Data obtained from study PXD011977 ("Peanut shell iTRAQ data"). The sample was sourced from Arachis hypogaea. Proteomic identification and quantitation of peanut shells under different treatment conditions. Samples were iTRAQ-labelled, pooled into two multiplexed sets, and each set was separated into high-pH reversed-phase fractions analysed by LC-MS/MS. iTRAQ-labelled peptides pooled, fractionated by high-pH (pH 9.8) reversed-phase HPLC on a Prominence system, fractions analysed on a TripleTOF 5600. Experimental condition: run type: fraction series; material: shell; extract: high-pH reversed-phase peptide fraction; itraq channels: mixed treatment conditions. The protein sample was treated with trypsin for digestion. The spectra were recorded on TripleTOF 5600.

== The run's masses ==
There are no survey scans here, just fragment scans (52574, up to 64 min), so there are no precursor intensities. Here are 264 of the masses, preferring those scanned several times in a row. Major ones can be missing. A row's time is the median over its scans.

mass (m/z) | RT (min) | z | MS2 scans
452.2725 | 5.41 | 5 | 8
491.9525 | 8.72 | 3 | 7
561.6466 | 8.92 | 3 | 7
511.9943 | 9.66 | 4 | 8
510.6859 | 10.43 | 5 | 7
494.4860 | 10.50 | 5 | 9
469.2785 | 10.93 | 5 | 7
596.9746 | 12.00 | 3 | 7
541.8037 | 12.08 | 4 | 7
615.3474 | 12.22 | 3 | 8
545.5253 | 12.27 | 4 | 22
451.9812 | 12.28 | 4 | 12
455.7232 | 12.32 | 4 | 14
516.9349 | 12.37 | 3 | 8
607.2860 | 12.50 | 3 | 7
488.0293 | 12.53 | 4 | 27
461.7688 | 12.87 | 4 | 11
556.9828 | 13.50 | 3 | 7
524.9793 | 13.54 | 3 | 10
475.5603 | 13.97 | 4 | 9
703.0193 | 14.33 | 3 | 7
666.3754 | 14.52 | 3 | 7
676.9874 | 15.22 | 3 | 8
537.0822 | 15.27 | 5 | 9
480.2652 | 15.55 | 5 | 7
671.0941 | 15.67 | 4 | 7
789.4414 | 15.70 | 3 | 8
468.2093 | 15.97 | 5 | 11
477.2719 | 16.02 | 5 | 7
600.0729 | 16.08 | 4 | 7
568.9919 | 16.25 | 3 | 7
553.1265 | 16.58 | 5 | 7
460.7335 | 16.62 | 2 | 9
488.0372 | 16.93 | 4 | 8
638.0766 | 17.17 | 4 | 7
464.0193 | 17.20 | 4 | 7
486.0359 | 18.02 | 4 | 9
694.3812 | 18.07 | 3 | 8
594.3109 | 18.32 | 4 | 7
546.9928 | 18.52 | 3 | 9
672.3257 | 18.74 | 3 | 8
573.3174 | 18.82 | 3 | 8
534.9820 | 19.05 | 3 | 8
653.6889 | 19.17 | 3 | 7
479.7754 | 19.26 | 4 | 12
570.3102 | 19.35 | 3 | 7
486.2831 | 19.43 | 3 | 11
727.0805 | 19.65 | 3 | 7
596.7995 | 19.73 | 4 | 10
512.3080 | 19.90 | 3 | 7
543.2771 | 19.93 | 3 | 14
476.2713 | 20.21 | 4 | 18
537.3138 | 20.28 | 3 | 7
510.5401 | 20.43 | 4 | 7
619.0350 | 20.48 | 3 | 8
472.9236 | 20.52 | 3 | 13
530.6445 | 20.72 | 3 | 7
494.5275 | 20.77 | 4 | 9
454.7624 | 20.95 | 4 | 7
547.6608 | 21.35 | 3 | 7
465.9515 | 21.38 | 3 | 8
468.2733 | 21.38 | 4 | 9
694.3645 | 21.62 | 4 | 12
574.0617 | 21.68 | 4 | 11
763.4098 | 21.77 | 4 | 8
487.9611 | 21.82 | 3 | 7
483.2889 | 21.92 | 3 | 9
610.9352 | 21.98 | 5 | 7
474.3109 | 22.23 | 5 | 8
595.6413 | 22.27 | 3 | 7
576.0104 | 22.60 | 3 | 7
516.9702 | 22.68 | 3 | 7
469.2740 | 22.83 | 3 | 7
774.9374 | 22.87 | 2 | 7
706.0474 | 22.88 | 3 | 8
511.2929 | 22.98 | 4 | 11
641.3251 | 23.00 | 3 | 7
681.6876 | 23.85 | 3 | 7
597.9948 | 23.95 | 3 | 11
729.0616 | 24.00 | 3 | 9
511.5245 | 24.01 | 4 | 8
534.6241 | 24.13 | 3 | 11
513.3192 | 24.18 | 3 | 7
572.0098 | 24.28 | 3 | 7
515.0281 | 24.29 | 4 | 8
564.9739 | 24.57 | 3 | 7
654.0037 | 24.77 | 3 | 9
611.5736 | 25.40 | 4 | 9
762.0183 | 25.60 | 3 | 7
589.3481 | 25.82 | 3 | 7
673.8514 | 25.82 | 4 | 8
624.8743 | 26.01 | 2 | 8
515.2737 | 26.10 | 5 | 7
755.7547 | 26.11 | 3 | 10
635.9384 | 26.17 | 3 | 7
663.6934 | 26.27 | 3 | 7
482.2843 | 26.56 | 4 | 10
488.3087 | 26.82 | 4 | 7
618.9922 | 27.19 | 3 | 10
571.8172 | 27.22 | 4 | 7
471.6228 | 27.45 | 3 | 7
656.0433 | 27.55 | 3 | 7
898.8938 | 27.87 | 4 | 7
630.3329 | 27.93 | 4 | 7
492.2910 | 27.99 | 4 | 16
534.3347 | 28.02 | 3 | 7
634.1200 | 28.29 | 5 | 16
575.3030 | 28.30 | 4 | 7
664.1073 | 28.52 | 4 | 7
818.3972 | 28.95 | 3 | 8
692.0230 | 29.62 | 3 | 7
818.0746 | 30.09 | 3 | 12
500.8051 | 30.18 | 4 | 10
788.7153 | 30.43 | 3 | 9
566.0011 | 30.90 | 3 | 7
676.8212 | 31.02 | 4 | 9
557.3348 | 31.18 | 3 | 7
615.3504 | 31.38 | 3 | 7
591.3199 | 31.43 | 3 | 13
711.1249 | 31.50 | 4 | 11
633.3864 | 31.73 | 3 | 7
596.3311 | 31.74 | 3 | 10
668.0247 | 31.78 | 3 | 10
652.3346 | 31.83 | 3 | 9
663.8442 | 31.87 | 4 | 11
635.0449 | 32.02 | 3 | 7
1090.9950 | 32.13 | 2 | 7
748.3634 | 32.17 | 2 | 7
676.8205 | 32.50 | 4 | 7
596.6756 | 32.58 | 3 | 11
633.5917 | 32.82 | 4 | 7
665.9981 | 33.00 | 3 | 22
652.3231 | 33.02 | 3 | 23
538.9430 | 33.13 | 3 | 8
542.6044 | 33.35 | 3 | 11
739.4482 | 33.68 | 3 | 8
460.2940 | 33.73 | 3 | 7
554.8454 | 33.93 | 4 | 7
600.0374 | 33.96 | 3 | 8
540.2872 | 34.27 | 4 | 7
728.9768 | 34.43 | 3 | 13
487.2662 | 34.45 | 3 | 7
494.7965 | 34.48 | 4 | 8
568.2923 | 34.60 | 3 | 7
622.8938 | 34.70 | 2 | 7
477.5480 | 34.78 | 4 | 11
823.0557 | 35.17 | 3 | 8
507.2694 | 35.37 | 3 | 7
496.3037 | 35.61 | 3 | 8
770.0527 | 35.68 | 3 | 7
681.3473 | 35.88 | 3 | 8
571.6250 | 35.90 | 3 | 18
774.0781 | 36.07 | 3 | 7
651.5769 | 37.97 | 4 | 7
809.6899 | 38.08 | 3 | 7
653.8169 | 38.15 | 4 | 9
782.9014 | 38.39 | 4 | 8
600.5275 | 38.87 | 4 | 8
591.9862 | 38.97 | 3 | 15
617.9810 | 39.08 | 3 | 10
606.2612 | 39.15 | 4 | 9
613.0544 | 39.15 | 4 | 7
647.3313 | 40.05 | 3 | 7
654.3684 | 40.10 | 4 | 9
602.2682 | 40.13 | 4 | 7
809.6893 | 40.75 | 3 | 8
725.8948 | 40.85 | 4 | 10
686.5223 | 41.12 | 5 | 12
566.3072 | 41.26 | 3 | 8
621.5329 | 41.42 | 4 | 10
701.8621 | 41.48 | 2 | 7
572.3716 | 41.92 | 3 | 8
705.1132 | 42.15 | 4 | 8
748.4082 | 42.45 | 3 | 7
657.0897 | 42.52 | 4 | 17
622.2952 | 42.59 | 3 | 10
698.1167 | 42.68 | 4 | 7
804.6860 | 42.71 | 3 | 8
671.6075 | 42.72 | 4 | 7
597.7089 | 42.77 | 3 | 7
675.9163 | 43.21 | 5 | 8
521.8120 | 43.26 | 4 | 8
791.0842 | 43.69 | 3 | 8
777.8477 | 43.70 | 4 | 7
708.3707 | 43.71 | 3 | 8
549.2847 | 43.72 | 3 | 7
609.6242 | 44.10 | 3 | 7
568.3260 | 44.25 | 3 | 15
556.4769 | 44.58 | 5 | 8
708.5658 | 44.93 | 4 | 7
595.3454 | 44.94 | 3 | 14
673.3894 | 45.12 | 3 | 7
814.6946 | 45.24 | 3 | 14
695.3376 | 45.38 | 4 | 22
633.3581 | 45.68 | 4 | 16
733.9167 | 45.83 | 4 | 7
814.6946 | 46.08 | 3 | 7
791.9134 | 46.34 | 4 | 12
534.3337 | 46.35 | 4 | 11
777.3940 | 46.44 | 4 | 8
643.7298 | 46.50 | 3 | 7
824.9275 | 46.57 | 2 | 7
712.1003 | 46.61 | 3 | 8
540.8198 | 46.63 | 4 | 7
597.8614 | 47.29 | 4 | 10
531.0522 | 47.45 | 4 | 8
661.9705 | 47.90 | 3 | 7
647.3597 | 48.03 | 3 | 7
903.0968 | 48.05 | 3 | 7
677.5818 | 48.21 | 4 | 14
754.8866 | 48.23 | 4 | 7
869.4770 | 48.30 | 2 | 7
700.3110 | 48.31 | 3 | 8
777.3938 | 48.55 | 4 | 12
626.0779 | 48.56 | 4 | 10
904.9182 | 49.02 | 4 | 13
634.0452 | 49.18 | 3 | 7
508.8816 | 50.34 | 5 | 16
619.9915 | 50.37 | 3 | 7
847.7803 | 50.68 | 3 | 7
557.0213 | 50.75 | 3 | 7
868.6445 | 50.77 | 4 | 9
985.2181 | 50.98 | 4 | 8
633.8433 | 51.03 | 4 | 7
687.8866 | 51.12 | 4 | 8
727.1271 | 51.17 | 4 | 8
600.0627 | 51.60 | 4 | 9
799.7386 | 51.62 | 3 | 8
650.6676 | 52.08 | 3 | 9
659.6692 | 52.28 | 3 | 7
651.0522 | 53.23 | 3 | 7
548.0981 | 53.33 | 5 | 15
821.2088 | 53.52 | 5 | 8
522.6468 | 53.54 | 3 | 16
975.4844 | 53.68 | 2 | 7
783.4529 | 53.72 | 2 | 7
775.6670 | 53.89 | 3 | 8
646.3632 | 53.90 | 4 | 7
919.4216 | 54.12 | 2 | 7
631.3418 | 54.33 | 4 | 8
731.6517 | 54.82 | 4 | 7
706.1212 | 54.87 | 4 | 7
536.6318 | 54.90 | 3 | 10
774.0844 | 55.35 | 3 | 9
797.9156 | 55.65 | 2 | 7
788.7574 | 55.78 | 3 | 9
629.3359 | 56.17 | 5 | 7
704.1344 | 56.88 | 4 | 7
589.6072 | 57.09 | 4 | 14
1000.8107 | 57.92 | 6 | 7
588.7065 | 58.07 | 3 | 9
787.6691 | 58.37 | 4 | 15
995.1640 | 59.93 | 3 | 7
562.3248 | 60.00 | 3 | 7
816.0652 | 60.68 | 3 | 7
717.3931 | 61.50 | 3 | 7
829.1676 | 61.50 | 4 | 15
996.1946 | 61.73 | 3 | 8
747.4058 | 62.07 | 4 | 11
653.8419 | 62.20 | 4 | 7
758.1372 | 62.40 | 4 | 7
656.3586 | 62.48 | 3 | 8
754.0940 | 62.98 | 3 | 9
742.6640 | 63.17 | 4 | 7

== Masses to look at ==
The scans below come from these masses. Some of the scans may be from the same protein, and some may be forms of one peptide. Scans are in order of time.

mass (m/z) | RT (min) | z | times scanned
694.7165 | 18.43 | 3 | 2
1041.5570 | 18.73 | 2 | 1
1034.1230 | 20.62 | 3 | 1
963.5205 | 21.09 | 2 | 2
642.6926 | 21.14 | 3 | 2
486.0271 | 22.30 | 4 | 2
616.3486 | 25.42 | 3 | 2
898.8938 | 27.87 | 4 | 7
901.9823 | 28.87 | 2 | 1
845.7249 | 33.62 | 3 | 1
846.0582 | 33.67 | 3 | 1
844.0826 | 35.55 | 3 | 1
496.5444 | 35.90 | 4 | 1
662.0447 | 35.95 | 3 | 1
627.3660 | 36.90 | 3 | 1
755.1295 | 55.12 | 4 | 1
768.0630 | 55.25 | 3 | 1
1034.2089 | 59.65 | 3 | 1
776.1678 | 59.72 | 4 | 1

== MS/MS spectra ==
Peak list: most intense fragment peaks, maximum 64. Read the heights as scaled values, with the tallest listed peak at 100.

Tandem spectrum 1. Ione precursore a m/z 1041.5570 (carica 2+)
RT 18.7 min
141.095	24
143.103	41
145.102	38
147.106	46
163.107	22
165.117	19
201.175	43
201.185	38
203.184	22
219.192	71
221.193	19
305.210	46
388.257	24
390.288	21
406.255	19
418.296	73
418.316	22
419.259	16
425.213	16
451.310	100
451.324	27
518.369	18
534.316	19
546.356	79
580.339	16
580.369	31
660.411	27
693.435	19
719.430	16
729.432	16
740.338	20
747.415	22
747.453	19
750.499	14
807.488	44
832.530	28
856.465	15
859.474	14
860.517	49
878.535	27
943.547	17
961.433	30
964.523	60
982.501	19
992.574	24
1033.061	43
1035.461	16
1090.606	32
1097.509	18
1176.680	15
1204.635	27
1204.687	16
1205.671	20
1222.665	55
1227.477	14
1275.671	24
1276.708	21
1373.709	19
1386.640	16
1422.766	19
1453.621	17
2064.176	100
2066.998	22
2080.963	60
What it could be:
- [iTRAQ8plex]-LQNSLTENANLEK[iTRAQ8plex]	99%
From: Uncharacterized protein (Ahy_A06g028755, A0A445CRR2)
Fragment matches: 451.324 y(1), 580.369 y(2), 693.435 y(3), 807.488 y(4), 878.535 y(5), 992.574 y(6), 1222.665 y(8), 1422.766 y(10), 418.296 b(1), 546.356 b(2), 660.411 b(3), 860.517 b(5), 1090.606 b(7), 1204.635 b(8), 1275.671 b(9), 729.432 b(4)-H2O, 943.547 b(6)-H2O, 518.369 a(2), 1033.061 prec-NH3^2+

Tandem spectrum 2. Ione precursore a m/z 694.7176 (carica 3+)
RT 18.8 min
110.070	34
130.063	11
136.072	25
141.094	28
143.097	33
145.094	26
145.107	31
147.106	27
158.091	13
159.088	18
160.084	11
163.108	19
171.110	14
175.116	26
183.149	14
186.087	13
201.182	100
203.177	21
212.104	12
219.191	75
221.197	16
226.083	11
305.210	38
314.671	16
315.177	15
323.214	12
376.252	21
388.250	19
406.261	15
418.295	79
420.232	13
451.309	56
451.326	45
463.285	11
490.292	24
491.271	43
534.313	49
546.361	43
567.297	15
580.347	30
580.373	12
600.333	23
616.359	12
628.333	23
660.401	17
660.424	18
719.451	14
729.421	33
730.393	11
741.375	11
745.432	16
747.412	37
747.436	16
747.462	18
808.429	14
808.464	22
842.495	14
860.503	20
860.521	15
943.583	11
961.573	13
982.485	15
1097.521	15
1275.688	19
Same neutral mass as scan 1, in a different charge state and at about the same time. The peaks in common include that scan's b(1), b(2), b(3), b(5), b(9), y(1) and y(2).
What it could be:
- [iTRAQ8plex]-LQNSLTENANLEK[iTRAQ8plex]	99%
From: Uncharacterized protein (Ahy_A06g028755, A0A445CRR2)
Fragment matches: 451.326 y(1), 580.373 y(2), 418.295 b(1), 546.361 b(2), 660.401 b(3), 747.436 b(4), 860.521 b(5), 961.573 b(6), 1275.688 b(9), 729.421 b(4)-H2O, 730.393 b(4)-NH3, 842.495 b(5)-H2O

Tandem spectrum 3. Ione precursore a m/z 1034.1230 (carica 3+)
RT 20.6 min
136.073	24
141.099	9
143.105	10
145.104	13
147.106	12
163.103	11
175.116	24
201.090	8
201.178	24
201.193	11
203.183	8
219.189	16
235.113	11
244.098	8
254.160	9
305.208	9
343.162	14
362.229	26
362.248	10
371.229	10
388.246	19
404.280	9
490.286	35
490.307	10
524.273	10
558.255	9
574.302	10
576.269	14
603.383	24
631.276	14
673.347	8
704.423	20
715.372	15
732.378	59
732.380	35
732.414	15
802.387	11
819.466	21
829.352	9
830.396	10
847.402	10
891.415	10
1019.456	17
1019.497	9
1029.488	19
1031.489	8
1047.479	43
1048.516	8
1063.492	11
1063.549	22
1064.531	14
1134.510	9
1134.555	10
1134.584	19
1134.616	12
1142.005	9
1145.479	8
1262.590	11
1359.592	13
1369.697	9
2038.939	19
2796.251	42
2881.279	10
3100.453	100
What it could be:
- [iTRAQ8plex]-GQLTDEDAYAEVQDVDAEDGTGEGRR	99%
From: Histone-lysine N-methyltransferase (Ahy_B06g083715, A0A444YQF6)
Fragment matches: 175.116 y(1), 388.246 y(3), 574.302 y(5), 732.378 y(7), 847.402 y(8), 1047.479 y(10), 1019.456 y(19)^2+, 362.229 b(1), 490.286 b(2), 603.383 b(3), 704.423 b(4), 819.466 b(5), 1134.555 b(8), 1029.488 y(10)-H2O, 1145.479 y(11)-NH3, 1359.592 y(13)-NH3, 343.162 internal VQD, 136.073 Y immonium

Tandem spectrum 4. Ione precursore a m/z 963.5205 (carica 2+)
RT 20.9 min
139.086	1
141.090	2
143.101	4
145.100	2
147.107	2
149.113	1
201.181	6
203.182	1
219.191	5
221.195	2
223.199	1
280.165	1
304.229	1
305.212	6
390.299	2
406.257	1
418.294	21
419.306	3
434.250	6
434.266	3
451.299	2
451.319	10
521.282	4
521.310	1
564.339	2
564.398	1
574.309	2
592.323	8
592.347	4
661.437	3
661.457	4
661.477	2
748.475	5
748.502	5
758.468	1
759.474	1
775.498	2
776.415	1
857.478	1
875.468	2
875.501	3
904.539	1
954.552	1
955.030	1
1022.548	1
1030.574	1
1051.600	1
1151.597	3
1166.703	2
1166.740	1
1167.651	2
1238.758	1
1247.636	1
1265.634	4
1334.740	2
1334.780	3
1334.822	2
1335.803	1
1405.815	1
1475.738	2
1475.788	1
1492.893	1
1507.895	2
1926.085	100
What it could be:
- [iTRAQ8plex]-ESAPSVFENPIK[iTRAQ8plex]	99%
From: Protein disulfide-isomerase (Ahy_A08g039303, A0A445BVW9)
Fragment matches: 451.319 y(1), 564.398 y(2), 661.457 y(3), 775.498 y(4), 904.539 y(5), 1051.600 y(6), 1334.780 y(9), 1405.815 y(10), 434.250 b(1), 521.282 b(2), 592.323 b(3), 776.415 b(5), 875.468 b(6), 1022.548 b(7), 1151.597 b(8), 1265.634 b(9), 1475.788 b(11), 758.468 y(4)-NH3, 574.309 b(3)-H2O, 857.478 b(6)-H2O, 1247.636 b(9)-H2O, 406.257 a(1), 564.339 a(3), 954.552 prec-H2O^2+, 955.030 prec-NH3^2+, 1926.085 prec, 305.212 tag ion

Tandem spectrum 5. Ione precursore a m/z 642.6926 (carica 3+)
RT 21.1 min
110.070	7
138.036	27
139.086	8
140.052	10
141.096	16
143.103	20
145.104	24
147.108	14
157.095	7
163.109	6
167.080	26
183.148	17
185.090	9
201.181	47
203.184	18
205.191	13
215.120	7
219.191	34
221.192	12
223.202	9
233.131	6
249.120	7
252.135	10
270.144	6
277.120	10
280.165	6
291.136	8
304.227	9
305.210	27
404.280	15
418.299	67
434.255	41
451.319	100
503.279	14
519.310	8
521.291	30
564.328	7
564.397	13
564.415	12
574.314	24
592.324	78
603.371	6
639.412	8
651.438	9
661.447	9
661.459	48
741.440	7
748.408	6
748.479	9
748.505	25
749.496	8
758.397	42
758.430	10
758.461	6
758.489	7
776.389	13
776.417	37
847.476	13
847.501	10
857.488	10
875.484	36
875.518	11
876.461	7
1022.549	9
Same neutral mass as scan 4, in a different charge state and at about the same time. The peaks in common include that scan's b(2), b(3), b(5), b(6), b(7), y(1), y(2) and y(3).
What it could be:
- [iTRAQ8plex]-ESAPSVFENPIK[iTRAQ8plex]	99%
From: Protein disulfide-isomerase (Ahy_A08g039303, A0A445BVW9)
Fragment matches: 451.319 y(1), 564.397 y(2), 661.459 y(3), 434.255 b(1), 521.291 b(2), 592.324 b(3), 776.417 b(5), 875.484 b(6), 1022.549 b(7), 758.461 y(4)-NH3, 503.279 b(2)-H2O, 574.314 b(3)-H2O, 758.397 b(5)-H2O, 564.328 a(3), 277.120 internal FE

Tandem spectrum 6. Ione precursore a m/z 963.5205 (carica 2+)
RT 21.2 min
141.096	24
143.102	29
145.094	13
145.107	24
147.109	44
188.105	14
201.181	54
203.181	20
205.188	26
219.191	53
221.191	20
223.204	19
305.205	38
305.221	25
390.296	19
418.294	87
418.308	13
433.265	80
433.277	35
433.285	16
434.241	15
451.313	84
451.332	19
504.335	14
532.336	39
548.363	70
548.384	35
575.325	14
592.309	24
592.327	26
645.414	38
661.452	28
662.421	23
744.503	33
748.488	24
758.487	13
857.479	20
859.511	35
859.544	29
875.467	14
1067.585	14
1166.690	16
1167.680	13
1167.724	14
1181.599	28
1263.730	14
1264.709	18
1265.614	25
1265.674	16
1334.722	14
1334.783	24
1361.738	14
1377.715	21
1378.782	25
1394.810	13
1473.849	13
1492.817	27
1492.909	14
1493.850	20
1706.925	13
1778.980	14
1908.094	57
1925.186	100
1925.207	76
The same precursor as scan 4 and at about the same time. Recurring here: that scan's b(3), b(6), b(9), y(1) and y(3).
What it could be:
- [iTRAQ8plex]-ESAPSVFENPIK[iTRAQ8plex]	85%
- none of these	15%
From: Protein disulfide-isomerase (Ahy_A08g039303, A0A445BVW9)
Fragment matches: 451.313 y(1), 661.452 y(3), 1492.817 y(11), 592.327 b(3), 875.467 b(6), 1265.614 b(9), 857.479 b(6)-H2O

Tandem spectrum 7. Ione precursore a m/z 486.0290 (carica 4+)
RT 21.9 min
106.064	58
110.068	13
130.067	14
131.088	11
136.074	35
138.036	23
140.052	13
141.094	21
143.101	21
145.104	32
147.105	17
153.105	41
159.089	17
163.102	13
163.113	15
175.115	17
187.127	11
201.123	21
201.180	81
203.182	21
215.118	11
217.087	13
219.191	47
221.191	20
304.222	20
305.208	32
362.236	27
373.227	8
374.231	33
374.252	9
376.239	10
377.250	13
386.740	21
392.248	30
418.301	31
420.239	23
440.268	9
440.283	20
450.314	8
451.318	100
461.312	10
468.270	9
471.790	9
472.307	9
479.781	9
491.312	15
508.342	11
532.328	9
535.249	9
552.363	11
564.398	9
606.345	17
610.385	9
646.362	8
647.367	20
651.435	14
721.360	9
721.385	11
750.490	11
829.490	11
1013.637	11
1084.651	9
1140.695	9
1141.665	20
What it could be:
- [iTRAQ8plex]-INDISQSEVSLK[iTRAQ8plex]	99%
From: Uncharacterized protein (Ahy_A06g028755, A0A445CRR2)
Fragment matches: 451.318 y(1), 564.398 y(2), 651.435 y(3), 750.490 y(4), 440.283 y(5)^2+, 418.301 b(1), 647.367 b(3)

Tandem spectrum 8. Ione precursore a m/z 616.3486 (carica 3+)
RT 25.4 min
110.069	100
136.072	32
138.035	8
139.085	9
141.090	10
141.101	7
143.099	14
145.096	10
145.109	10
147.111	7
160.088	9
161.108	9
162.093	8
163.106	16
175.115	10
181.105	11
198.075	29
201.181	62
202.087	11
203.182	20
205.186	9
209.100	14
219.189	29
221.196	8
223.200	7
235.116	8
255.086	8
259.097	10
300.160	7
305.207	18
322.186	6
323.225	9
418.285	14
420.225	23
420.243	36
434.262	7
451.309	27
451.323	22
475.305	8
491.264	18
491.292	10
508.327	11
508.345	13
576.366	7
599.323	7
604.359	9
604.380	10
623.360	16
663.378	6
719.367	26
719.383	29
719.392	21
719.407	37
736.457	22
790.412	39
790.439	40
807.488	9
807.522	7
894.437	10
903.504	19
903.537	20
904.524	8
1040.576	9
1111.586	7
What it could be:
- [iTRAQ8plex]-DALDAIHALDGK[iTRAQ8plex]	99%
From: Serine/arginine-rich splicing factor (Ahy_B03g062734, A0A444ZVB8)
Fragment matches: 451.323 y(1), 508.345 y(2), 623.360 y(3), 736.457 y(4), 807.488 y(5), 420.243 b(1), 604.359 b(3), 719.392 b(4), 790.412 b(5), 903.504 b(6), 1040.576 b(7), 1111.586 b(8), 576.366 a(3), 322.186 internal AIH, 110.069 H immonium

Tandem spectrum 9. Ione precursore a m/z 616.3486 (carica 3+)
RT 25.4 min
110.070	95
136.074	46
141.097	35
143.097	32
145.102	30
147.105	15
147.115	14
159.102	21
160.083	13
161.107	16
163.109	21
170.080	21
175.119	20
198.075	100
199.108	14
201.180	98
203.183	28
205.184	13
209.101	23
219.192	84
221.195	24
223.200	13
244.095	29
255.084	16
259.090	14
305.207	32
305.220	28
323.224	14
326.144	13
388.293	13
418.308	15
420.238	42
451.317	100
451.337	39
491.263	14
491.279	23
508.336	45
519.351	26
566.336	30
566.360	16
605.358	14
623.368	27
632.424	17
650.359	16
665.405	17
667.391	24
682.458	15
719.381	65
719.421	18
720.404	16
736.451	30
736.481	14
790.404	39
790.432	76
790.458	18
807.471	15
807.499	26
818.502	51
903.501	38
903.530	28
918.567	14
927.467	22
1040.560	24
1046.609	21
The same precursor as scan 8 and at about the same time. The peaks in common include that scan's b(4), b(6), b(7), y(1), y(2), y(3), y(4) and y(5).
What it could be:
- [iTRAQ8plex]-DALDAIHALDGK[iTRAQ8plex]	99%
From: Serine/arginine-rich splicing factor (Ahy_B03g062734, A0A444ZVB8)
Fragment matches: 451.317 y(1), 508.336 y(2), 623.368 y(3), 736.451 y(4), 807.499 y(5), 420.238 b(1), 491.279 b(2), 719.381 b(4), 790.432 b(5), 903.501 b(6), 1040.560 b(7), 605.358 y(3)-H2O, 719.421 y(4)-NH3, 790.458 y(5)-NH3, 110.070 H immonium

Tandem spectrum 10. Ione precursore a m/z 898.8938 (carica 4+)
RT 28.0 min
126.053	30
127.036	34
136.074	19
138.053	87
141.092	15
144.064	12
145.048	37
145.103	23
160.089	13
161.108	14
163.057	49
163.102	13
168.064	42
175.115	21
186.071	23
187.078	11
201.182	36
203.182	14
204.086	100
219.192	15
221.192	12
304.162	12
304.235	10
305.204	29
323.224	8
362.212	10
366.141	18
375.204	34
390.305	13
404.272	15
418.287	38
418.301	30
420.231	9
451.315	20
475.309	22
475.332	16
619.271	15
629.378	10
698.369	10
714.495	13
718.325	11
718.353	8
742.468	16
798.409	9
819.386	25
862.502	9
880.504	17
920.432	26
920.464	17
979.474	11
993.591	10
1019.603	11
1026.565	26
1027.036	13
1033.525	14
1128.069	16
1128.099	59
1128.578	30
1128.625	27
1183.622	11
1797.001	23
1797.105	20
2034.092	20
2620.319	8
What it could be:
- [iTRAQ8plex]-IGPGIYNITTVEDAER carrying about 1540 Da of N-glycan of unsettled composition	90%
From: Protein disulfide-isomerase (Ahy_A08g039303, A0A445BVW9)
Fragment matches: 304.162 y(2), 375.204 y(3), 619.271 y(5), 718.325 y(6), 819.386 y(7), 920.432 y(8), 1033.525 y(9), 418.301 b(1), 475.309 b(2), 742.468 b(5), 390.305 a(1), 138.053 HexNAc fragment oxonium, 144.064 HexNAc fragment oxonium, 168.064 HexNAc-2H2O oxonium, 204.086 HexNAc oxonium, 366.141 HexHexNAc oxonium, 1026.565 Y0^2+, 1128.099 Y1^2+, 2620.319 Y3, 136.074 Y immonium

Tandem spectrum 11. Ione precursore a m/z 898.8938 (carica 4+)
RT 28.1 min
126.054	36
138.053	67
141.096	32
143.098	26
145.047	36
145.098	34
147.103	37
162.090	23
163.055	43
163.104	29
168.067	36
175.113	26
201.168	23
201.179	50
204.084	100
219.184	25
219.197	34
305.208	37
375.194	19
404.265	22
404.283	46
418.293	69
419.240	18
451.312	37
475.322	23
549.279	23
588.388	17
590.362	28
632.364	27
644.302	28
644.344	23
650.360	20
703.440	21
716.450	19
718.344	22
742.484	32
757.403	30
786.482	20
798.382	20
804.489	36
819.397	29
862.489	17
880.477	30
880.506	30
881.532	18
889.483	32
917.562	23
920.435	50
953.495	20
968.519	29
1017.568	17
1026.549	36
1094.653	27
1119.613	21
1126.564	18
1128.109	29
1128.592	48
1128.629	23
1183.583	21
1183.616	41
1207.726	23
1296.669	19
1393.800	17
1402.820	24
What it could be:
- [iTRAQ8plex]-IGPGIYNITTVEDAER carrying about 1540 Da of N-glycan of unsettled composition	90%
From: Protein disulfide-isomerase (Ahy_A08g039303, A0A445BVW9)
Fragment matches: 375.194 y(3), 718.344 y(6), 819.397 y(7), 920.435 y(8), 418.293 b(1), 475.322 b(2), 742.484 b(5), 138.053 HexNAc fragment oxonium, 168.067 HexNAc-2H2O oxonium, 204.084 HexNAc oxonium, 1026.549 Y0^2+, 1128.109 Y1^2+

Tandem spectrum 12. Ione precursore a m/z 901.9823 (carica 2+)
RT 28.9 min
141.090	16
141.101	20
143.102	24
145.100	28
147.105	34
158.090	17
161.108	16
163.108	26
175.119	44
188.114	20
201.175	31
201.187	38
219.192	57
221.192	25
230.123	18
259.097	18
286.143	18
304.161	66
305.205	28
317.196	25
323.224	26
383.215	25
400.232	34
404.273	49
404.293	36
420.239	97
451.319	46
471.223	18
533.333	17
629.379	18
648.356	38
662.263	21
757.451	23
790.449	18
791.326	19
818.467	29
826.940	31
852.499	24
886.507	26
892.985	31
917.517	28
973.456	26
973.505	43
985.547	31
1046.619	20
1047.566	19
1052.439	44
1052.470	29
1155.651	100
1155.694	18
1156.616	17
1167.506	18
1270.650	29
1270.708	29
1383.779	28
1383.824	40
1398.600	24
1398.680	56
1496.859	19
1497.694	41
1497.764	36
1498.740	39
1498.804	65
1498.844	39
What it could be:
- [iTRAQ8plex]-DIN[Deamidated]GLVEQNVQLR	99%
From: Uncharacterized protein (Ahy_A06g028755, A0A445CRR2)
Fragment matches: 175.119 y(1), 629.379 y(5), 985.547 y(8), 1155.651 y(10), 1270.650 y(11), 1383.779 y(12), 420.239 b(1), 533.333 b(2), 648.356 b(3), 818.467 b(5), 917.517 b(6), 158.090 y(1)-NH3, 1156.616 b(8)-H2O, 1497.764 b(11)-H2O, 1498.740 b(11)-NH3, 892.985 prec-H2O^2+, 286.143 internal IN[Deamidated]G, 471.223 internal VEQN

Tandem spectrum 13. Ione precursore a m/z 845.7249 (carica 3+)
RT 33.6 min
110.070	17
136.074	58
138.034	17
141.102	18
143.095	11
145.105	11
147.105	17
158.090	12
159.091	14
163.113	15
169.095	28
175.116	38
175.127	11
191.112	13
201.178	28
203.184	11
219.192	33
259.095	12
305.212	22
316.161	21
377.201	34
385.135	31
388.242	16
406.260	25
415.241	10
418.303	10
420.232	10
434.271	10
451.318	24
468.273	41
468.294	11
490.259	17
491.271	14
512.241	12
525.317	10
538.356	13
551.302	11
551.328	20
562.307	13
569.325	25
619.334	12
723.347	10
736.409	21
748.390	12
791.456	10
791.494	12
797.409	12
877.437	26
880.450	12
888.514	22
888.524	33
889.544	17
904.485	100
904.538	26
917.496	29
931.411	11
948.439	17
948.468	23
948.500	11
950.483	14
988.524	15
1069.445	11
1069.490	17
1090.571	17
What it could be:
- [iTRAQ8plex]-YTPMTPDGDYGEPAFVISDR	90%
From: Ig-like domain-containing protein (Ahy_A03g012942, A0A445DUH8)
Fragment matches: 175.116 y(1), 490.259 y(4), 736.409 y(6), 904.485 y(8), 1090.571 y(10), 468.273 b(1), 569.325 b(2), 797.409 b(4), 158.090 y(1)-NH3, 551.302 b(2)-H2O, 880.450 b(5)-H2O, 316.161 internal PAF, 385.135 internal PDGD, 136.074 Y immonium, 305.212 tag ion

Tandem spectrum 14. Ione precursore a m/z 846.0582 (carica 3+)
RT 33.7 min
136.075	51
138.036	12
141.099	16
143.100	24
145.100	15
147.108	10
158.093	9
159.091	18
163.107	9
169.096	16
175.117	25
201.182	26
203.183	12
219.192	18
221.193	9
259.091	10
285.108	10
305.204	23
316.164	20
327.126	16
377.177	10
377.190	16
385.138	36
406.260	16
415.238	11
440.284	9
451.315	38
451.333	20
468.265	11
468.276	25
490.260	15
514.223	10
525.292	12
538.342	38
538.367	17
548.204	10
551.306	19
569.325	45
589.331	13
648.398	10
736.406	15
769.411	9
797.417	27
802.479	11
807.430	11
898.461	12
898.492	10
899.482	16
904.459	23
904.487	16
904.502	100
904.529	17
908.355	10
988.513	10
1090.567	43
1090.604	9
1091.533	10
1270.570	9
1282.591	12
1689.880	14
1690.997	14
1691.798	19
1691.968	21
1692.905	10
What it could be:
- [iTRAQ8plex]-YTPMTPDGDYGEPAFVISDR via the M+1 peak	99%
From: Ig-like domain-containing protein (Ahy_A03g012942, A0A445DUH8)
Fragment matches: 175.117 y(1), 377.177 y(3), 490.260 y(4), 589.331 y(5), 736.406 y(6), 807.430 y(7), 904.487 y(8), 468.276 b(1), 569.325 b(2), 797.417 b(4), 898.461 b(5), 1282.591 b(9), 158.093 y(1)-NH3, 551.306 b(2)-H2O, 440.284 a(1), 316.164 internal PAF, 385.138 internal PDGD, 136.075 Y immonium

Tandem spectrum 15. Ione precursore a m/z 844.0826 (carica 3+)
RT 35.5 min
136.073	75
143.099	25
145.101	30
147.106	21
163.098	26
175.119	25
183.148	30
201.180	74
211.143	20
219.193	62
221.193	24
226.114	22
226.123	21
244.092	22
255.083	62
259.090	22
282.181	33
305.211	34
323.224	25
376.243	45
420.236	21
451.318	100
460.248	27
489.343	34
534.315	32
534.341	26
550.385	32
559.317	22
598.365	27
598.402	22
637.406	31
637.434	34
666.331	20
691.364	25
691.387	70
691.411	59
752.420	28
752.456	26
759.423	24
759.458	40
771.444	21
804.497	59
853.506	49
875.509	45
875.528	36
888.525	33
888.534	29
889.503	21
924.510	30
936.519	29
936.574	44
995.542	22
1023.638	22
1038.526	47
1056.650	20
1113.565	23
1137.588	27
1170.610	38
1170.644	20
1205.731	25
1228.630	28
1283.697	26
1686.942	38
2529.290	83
What it could be:
- [iTRAQ8plex]-NAYGNVDVYDDQISLVGIDR	90%
From: Manganese-dependent ADP-ribose/CDP-alcohol diphosphatase (Ahy_B03g068711, A0A445AAN0)
Fragment matches: 175.119 y(1), 460.248 y(4), 559.317 y(5), 759.423 y(7), 1038.526 b(7), 1137.588 b(8), 136.073 Y immonium, 305.211 tag ion

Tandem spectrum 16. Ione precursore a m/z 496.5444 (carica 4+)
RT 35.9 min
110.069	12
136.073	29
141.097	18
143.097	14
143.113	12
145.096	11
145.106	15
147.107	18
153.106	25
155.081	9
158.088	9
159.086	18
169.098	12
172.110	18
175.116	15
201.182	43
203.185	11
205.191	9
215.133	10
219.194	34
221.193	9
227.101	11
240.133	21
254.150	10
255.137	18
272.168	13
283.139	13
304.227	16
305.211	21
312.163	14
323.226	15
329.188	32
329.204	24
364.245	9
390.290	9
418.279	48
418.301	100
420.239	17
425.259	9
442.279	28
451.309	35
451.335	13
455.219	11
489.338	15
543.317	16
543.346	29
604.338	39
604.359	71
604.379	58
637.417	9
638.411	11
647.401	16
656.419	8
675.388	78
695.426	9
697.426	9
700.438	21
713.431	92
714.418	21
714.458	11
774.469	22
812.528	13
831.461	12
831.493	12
What it could be:
- [iTRAQ8plex]-LPGQPAAYMIWK[iTRAQ8plex]	50%
- none of these	50%
From: Histone-lysine N-methyltransferase (Ahy_B06g083715, A0A444YQF6), if the peptide is right
Fragment matches: 418.301 b(1), 700.438 b(4), 136.073 Y immonium, 305.211 tag ion
Apparently also in the isolation window: [iTRAQ8plex]-LADAVGLTLGPR, charge 3, m/z 496.30; its peaks: 442.279 y(4), 604.359 b(3), 713.431 y(7), 774.469 b(5), 831.493 b(6)

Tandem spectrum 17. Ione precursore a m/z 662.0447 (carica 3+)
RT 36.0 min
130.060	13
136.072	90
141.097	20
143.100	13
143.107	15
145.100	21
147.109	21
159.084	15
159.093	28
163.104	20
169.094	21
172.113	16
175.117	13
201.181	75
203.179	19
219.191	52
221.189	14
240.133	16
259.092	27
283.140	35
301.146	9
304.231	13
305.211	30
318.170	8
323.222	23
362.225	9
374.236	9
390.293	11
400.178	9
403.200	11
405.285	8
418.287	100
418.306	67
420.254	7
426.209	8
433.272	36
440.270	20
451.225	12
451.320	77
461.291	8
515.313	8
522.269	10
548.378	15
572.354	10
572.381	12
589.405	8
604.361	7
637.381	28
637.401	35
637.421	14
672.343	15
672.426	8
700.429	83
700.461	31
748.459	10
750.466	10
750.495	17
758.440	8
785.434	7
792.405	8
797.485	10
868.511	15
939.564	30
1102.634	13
What it could be:
- [iTRAQ8plex]-LPGQPAAYMIWK[iTRAQ8plex] via the M+1 peak	99%
From: Histone-lysine N-methyltransferase (Ahy_B06g083715, A0A444YQF6)
Fragment matches: 451.320 y(1), 637.401 y(2), 750.495 y(3), 418.306 b(1), 572.381 b(3), 700.429 b(4), 797.485 b(5), 868.511 b(6), 939.564 b(7), 1102.634 b(8), 283.140 internal PGQ, 403.200 internal PAAY, 522.269 internal PGQPAA, 159.093 W immonium

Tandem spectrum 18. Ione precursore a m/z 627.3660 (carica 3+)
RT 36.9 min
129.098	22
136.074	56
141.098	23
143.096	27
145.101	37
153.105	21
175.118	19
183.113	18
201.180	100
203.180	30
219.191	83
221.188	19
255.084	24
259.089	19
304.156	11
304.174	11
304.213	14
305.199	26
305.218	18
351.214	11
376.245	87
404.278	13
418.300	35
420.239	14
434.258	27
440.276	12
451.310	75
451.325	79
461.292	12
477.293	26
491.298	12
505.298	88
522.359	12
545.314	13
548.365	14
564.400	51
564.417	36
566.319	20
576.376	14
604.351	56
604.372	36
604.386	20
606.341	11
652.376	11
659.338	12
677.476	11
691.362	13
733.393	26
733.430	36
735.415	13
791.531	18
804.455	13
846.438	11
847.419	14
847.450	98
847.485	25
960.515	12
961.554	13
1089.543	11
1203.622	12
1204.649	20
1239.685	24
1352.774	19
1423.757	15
What it could be:
- [iTRAQ8plex]-AEVENLENLLK[iTRAQ8plex]	99%
From: a variant or close relative of Uncharacterized protein (Ahy_A06g028755, A0A445CRR2)
Fragment matches: 451.325 y(1), 564.400 y(2), 677.476 y(3), 791.531 y(4), 376.245 b(1), 505.298 b(2), 604.351 b(3), 733.393 b(4), 847.450 b(5), 960.515 b(6), 1203.622 b(8), 477.293 a(2), 576.376 a(3)

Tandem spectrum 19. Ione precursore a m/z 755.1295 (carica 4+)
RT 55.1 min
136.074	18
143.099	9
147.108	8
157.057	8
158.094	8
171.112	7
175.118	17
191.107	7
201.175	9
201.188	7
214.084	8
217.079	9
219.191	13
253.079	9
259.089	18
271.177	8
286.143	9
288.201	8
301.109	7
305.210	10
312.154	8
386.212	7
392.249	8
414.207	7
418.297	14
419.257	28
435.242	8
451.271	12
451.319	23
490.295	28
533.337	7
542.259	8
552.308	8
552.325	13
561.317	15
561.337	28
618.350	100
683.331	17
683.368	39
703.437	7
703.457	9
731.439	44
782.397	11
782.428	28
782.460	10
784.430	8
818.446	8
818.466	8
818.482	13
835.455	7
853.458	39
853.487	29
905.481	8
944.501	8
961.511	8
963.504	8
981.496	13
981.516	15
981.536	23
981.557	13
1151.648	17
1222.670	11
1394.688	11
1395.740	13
What it could be:
- [iTRAQ8plex]-NAAGISSGSSSADTIGDAGLQAVMTYLR	99%
From: Uncharacterized protein (Ahy_A06g028755, A0A445CRR2)
Fragment matches: 175.118 y(1), 288.201 y(2), 451.271 y(3), 552.308 y(4), 683.368 y(5), 782.428 y(6), 853.458 y(7), 981.516 y(8), 1222.670 y(11), 1394.688 y(13), 419.257 b(1), 490.295 b(2), 561.337 b(3), 618.350 b(4), 731.439 b(5), 818.466 b(6), 158.094 y(1)-NH3, 271.177 y(2)-NH3, 835.455 y(7)-H2O, 963.504 y(8)-H2O, 944.501 b(8)-H2O, 533.337 a(3), 703.437 a(5), 171.112 internal GI, 136.074 Y immonium

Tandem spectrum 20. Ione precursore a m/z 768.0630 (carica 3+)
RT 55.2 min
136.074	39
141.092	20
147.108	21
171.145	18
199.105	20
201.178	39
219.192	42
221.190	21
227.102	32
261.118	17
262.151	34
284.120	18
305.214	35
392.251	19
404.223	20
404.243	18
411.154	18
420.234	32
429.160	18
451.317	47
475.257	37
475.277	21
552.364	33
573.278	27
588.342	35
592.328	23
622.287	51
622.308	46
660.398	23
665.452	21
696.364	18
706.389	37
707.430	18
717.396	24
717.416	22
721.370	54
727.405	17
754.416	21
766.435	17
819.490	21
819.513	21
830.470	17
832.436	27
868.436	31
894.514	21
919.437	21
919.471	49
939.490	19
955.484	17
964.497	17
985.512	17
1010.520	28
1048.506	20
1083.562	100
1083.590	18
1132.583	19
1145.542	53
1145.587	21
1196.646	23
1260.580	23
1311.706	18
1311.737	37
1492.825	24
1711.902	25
What it could be:
- VVLGFLNSLVDPESDELAAASR	90%
From: Protein disulfide-isomerase (Ahy_A08g039303, A0A445BVW9)
Fragment matches: 262.151 y(2), 404.223 y(4), 475.257 y(5), 588.342 y(6), 717.396 y(7), 919.437 y(9), 1048.506 y(10), 1145.542 y(11), 573.278 y(11)^2+, 1260.580 y(12), 830.470 b(8), 622.287 y(12)-NH3^2+, 429.160 internal DPES

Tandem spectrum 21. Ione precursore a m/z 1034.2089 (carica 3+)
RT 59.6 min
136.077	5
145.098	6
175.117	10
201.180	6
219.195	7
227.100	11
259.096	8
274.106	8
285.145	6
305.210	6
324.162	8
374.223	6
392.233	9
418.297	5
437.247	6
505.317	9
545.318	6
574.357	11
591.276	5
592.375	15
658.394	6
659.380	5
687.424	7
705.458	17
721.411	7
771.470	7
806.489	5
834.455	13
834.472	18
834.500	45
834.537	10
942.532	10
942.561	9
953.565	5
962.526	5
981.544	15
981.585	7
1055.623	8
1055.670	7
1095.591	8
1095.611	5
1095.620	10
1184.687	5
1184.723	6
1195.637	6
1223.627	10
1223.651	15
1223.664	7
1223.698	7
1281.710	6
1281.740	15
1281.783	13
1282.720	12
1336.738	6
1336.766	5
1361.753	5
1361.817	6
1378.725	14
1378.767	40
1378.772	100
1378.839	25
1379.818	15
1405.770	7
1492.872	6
What it could be:
- [iTRAQ8plex]-SLSLEFNQLSGELPPELGNLLQLER	98%
From: non-specific serine/threonine protein kinase (Ahy_A07g037154, A0A445CHZ2)
Fragment matches: 175.117 y(1), 658.394 y(5), 771.470 y(6), 942.532 y(8), 1055.623 y(9), 1184.687 y(10), 1281.710 y(11), 1378.767 y(12), 705.458 b(4), 834.500 b(5), 981.544 b(6), 1095.591 b(7), 1223.651 b(8), 1336.738 b(9), 1361.753 y(12)-NH3, 574.357 b(3)-H2O, 687.424 b(4)-H2O, 1405.770 b(10)-H2O, 806.489 a(5), 305.210 tag ion

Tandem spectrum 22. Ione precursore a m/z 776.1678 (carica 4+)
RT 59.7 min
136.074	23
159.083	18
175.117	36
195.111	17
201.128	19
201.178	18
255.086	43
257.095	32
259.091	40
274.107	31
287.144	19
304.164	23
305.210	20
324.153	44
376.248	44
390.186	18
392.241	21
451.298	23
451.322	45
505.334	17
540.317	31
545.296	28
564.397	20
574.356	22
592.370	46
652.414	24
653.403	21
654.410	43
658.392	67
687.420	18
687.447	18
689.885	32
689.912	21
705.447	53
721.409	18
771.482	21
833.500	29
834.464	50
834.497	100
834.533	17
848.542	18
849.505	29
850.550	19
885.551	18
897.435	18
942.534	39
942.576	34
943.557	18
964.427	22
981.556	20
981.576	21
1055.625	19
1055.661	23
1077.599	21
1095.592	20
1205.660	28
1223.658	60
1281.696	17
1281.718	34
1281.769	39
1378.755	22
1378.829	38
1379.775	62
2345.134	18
What it could be:
- [iTRAQ8plex]-SLSLEFNQLSGELPPELGNLLQLER via the M+1 peak	99%
From: non-specific serine/threonine protein kinase (Ahy_A07g037154, A0A445CHZ2)
Fragment matches: 175.117 y(1), 304.164 y(2), 545.296 y(4), 658.392 y(5), 771.482 y(6), 942.534 y(8), 1055.625 y(9), 1281.718 y(11), 1378.755 y(12), 689.885 y(12)^2+, 392.241 b(1), 505.334 b(2), 592.370 b(3), 705.447 b(4), 834.497 b(5), 981.556 b(6), 1095.592 b(7), 1223.658 b(8), 574.356 b(3)-H2O, 687.447 b(4)-H2O, 1077.599 b(7)-H2O, 1205.660 b(8)-H2O, 324.153 internal PPE, 305.210 tag ion

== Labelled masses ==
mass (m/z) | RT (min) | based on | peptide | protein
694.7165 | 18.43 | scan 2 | [iTRAQ8plex]-LQNSLTENANLEK[iTRAQ8plex] | Uncharacterized protein (A0A445CRR2)
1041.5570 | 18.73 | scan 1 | [iTRAQ8plex]-LQNSLTENANLEK[iTRAQ8plex] | Uncharacterized protein (A0A445CRR2)
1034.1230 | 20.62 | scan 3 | [iTRAQ8plex]-GQLTDEDAYAEVQDVDAEDGTGEGRR | Histone-lysine N-methyltransferase (A0A444YQF6)
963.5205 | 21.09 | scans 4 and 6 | [iTRAQ8plex]-ESAPSVFENPIK[iTRAQ8plex] | Protein disulfide-isomerase (A0A445BVW9)
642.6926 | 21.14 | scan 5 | [iTRAQ8plex]-ESAPSVFENPIK[iTRAQ8plex] | Protein disulfide-isomerase (A0A445BVW9)
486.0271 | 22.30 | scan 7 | [iTRAQ8plex]-INDISQSEVSLK[iTRAQ8plex] | Uncharacterized protein (A0A445CRR2)
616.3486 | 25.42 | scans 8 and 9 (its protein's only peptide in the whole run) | [iTRAQ8plex]-DALDAIHALDGK[iTRAQ8plex] | Serine/arginine-rich splicing factor (A0A444ZVB8) (rests on one peptide)
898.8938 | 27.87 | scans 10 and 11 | [iTRAQ8plex]-IGPGIYNITTVEDAER, glycosylated (about 1540 Da of glycan, composition uncertain) | Protein disulfide-isomerase (A0A445BVW9)
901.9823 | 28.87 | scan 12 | [iTRAQ8plex]-DIN[Deamidated]GLVEQNVQLR | Uncharacterized protein (A0A445CRR2)
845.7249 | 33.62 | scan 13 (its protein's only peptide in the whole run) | [iTRAQ8plex]-YTPMTPDGDYGEPAFVISDR | Ig-like domain-containing protein (A0A445DUH8) (rests on one peptide)
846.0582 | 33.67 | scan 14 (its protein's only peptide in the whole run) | [iTRAQ8plex]-YTPMTPDGDYGEPAFVISDR via the M+1 peak | Ig-like domain-containing protein (A0A445DUH8) (rests on one peptide)
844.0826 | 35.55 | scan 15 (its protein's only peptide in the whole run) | [iTRAQ8plex]-NAYGNVDVYDDQISLVGIDR | Manganese-dependent ADP-ribose/CDP-alcohol diphosphatase (A0A445AAN0) (rests on one peptide)
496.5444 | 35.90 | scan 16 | [iTRAQ8plex]-LPGQPAAYMIWK[iTRAQ8plex] (uncertain) | Histone-lysine N-methyltransferase (A0A444YQF6), if the peptide is right
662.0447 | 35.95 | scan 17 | [iTRAQ8plex]-LPGQPAAYMIWK[iTRAQ8plex] via the M+1 peak | Histone-lysine N-methyltransferase (A0A444YQF6)
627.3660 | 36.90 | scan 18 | [iTRAQ8plex]-AEVENLENLLK[iTRAQ8plex] | a variant or close relative of Uncharacterized protein (A0A445CRR2)
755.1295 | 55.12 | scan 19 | [iTRAQ8plex]-NAAGISSGSSSADTIGDAGLQAVMTYLR | Uncharacterized protein (A0A445CRR2)
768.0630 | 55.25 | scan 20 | VVLGFLNSLVDPESDELAAASR | Protein disulfide-isomerase (A0A445BVW9)
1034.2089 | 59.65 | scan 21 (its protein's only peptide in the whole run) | [iTRAQ8plex]-SLSLEFNQLSGELPPELGNLLQLER | non-specific serine/threonine protein kinase (A0A445CHZ2) (rests on one peptide)
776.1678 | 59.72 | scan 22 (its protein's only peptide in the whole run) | [iTRAQ8plex]-SLSLEFNQLSGELPPELGNLLQLER via the M+1 peak | non-specific serine/threonine protein kinase (A0A445CHZ2) (rests on one peptide)

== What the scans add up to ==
- Scans 1, 2, 7, 12, 18 and 19: 5 peptides of Uncharacterized protein (Ahy_A06g028755, A0A445CRR2) or of its close relatives.
- Scans 3 and 17: 2 peptides of Histone-lysine N-methyltransferase (Ahy_B06g083715, A0A444YQF6). These scans cover residues 126-151 and 398-409 of its 697 residues. Scan 16 may belong here too.
- Scans 4, 5, 6, 10, 11 and 20: 3 peptides of Protein disulfide-isomerase (Ahy_A08g039303, A0A445BVW9). These scans cover residues 200-215, 223-244 and 314-325 of its 585 residues.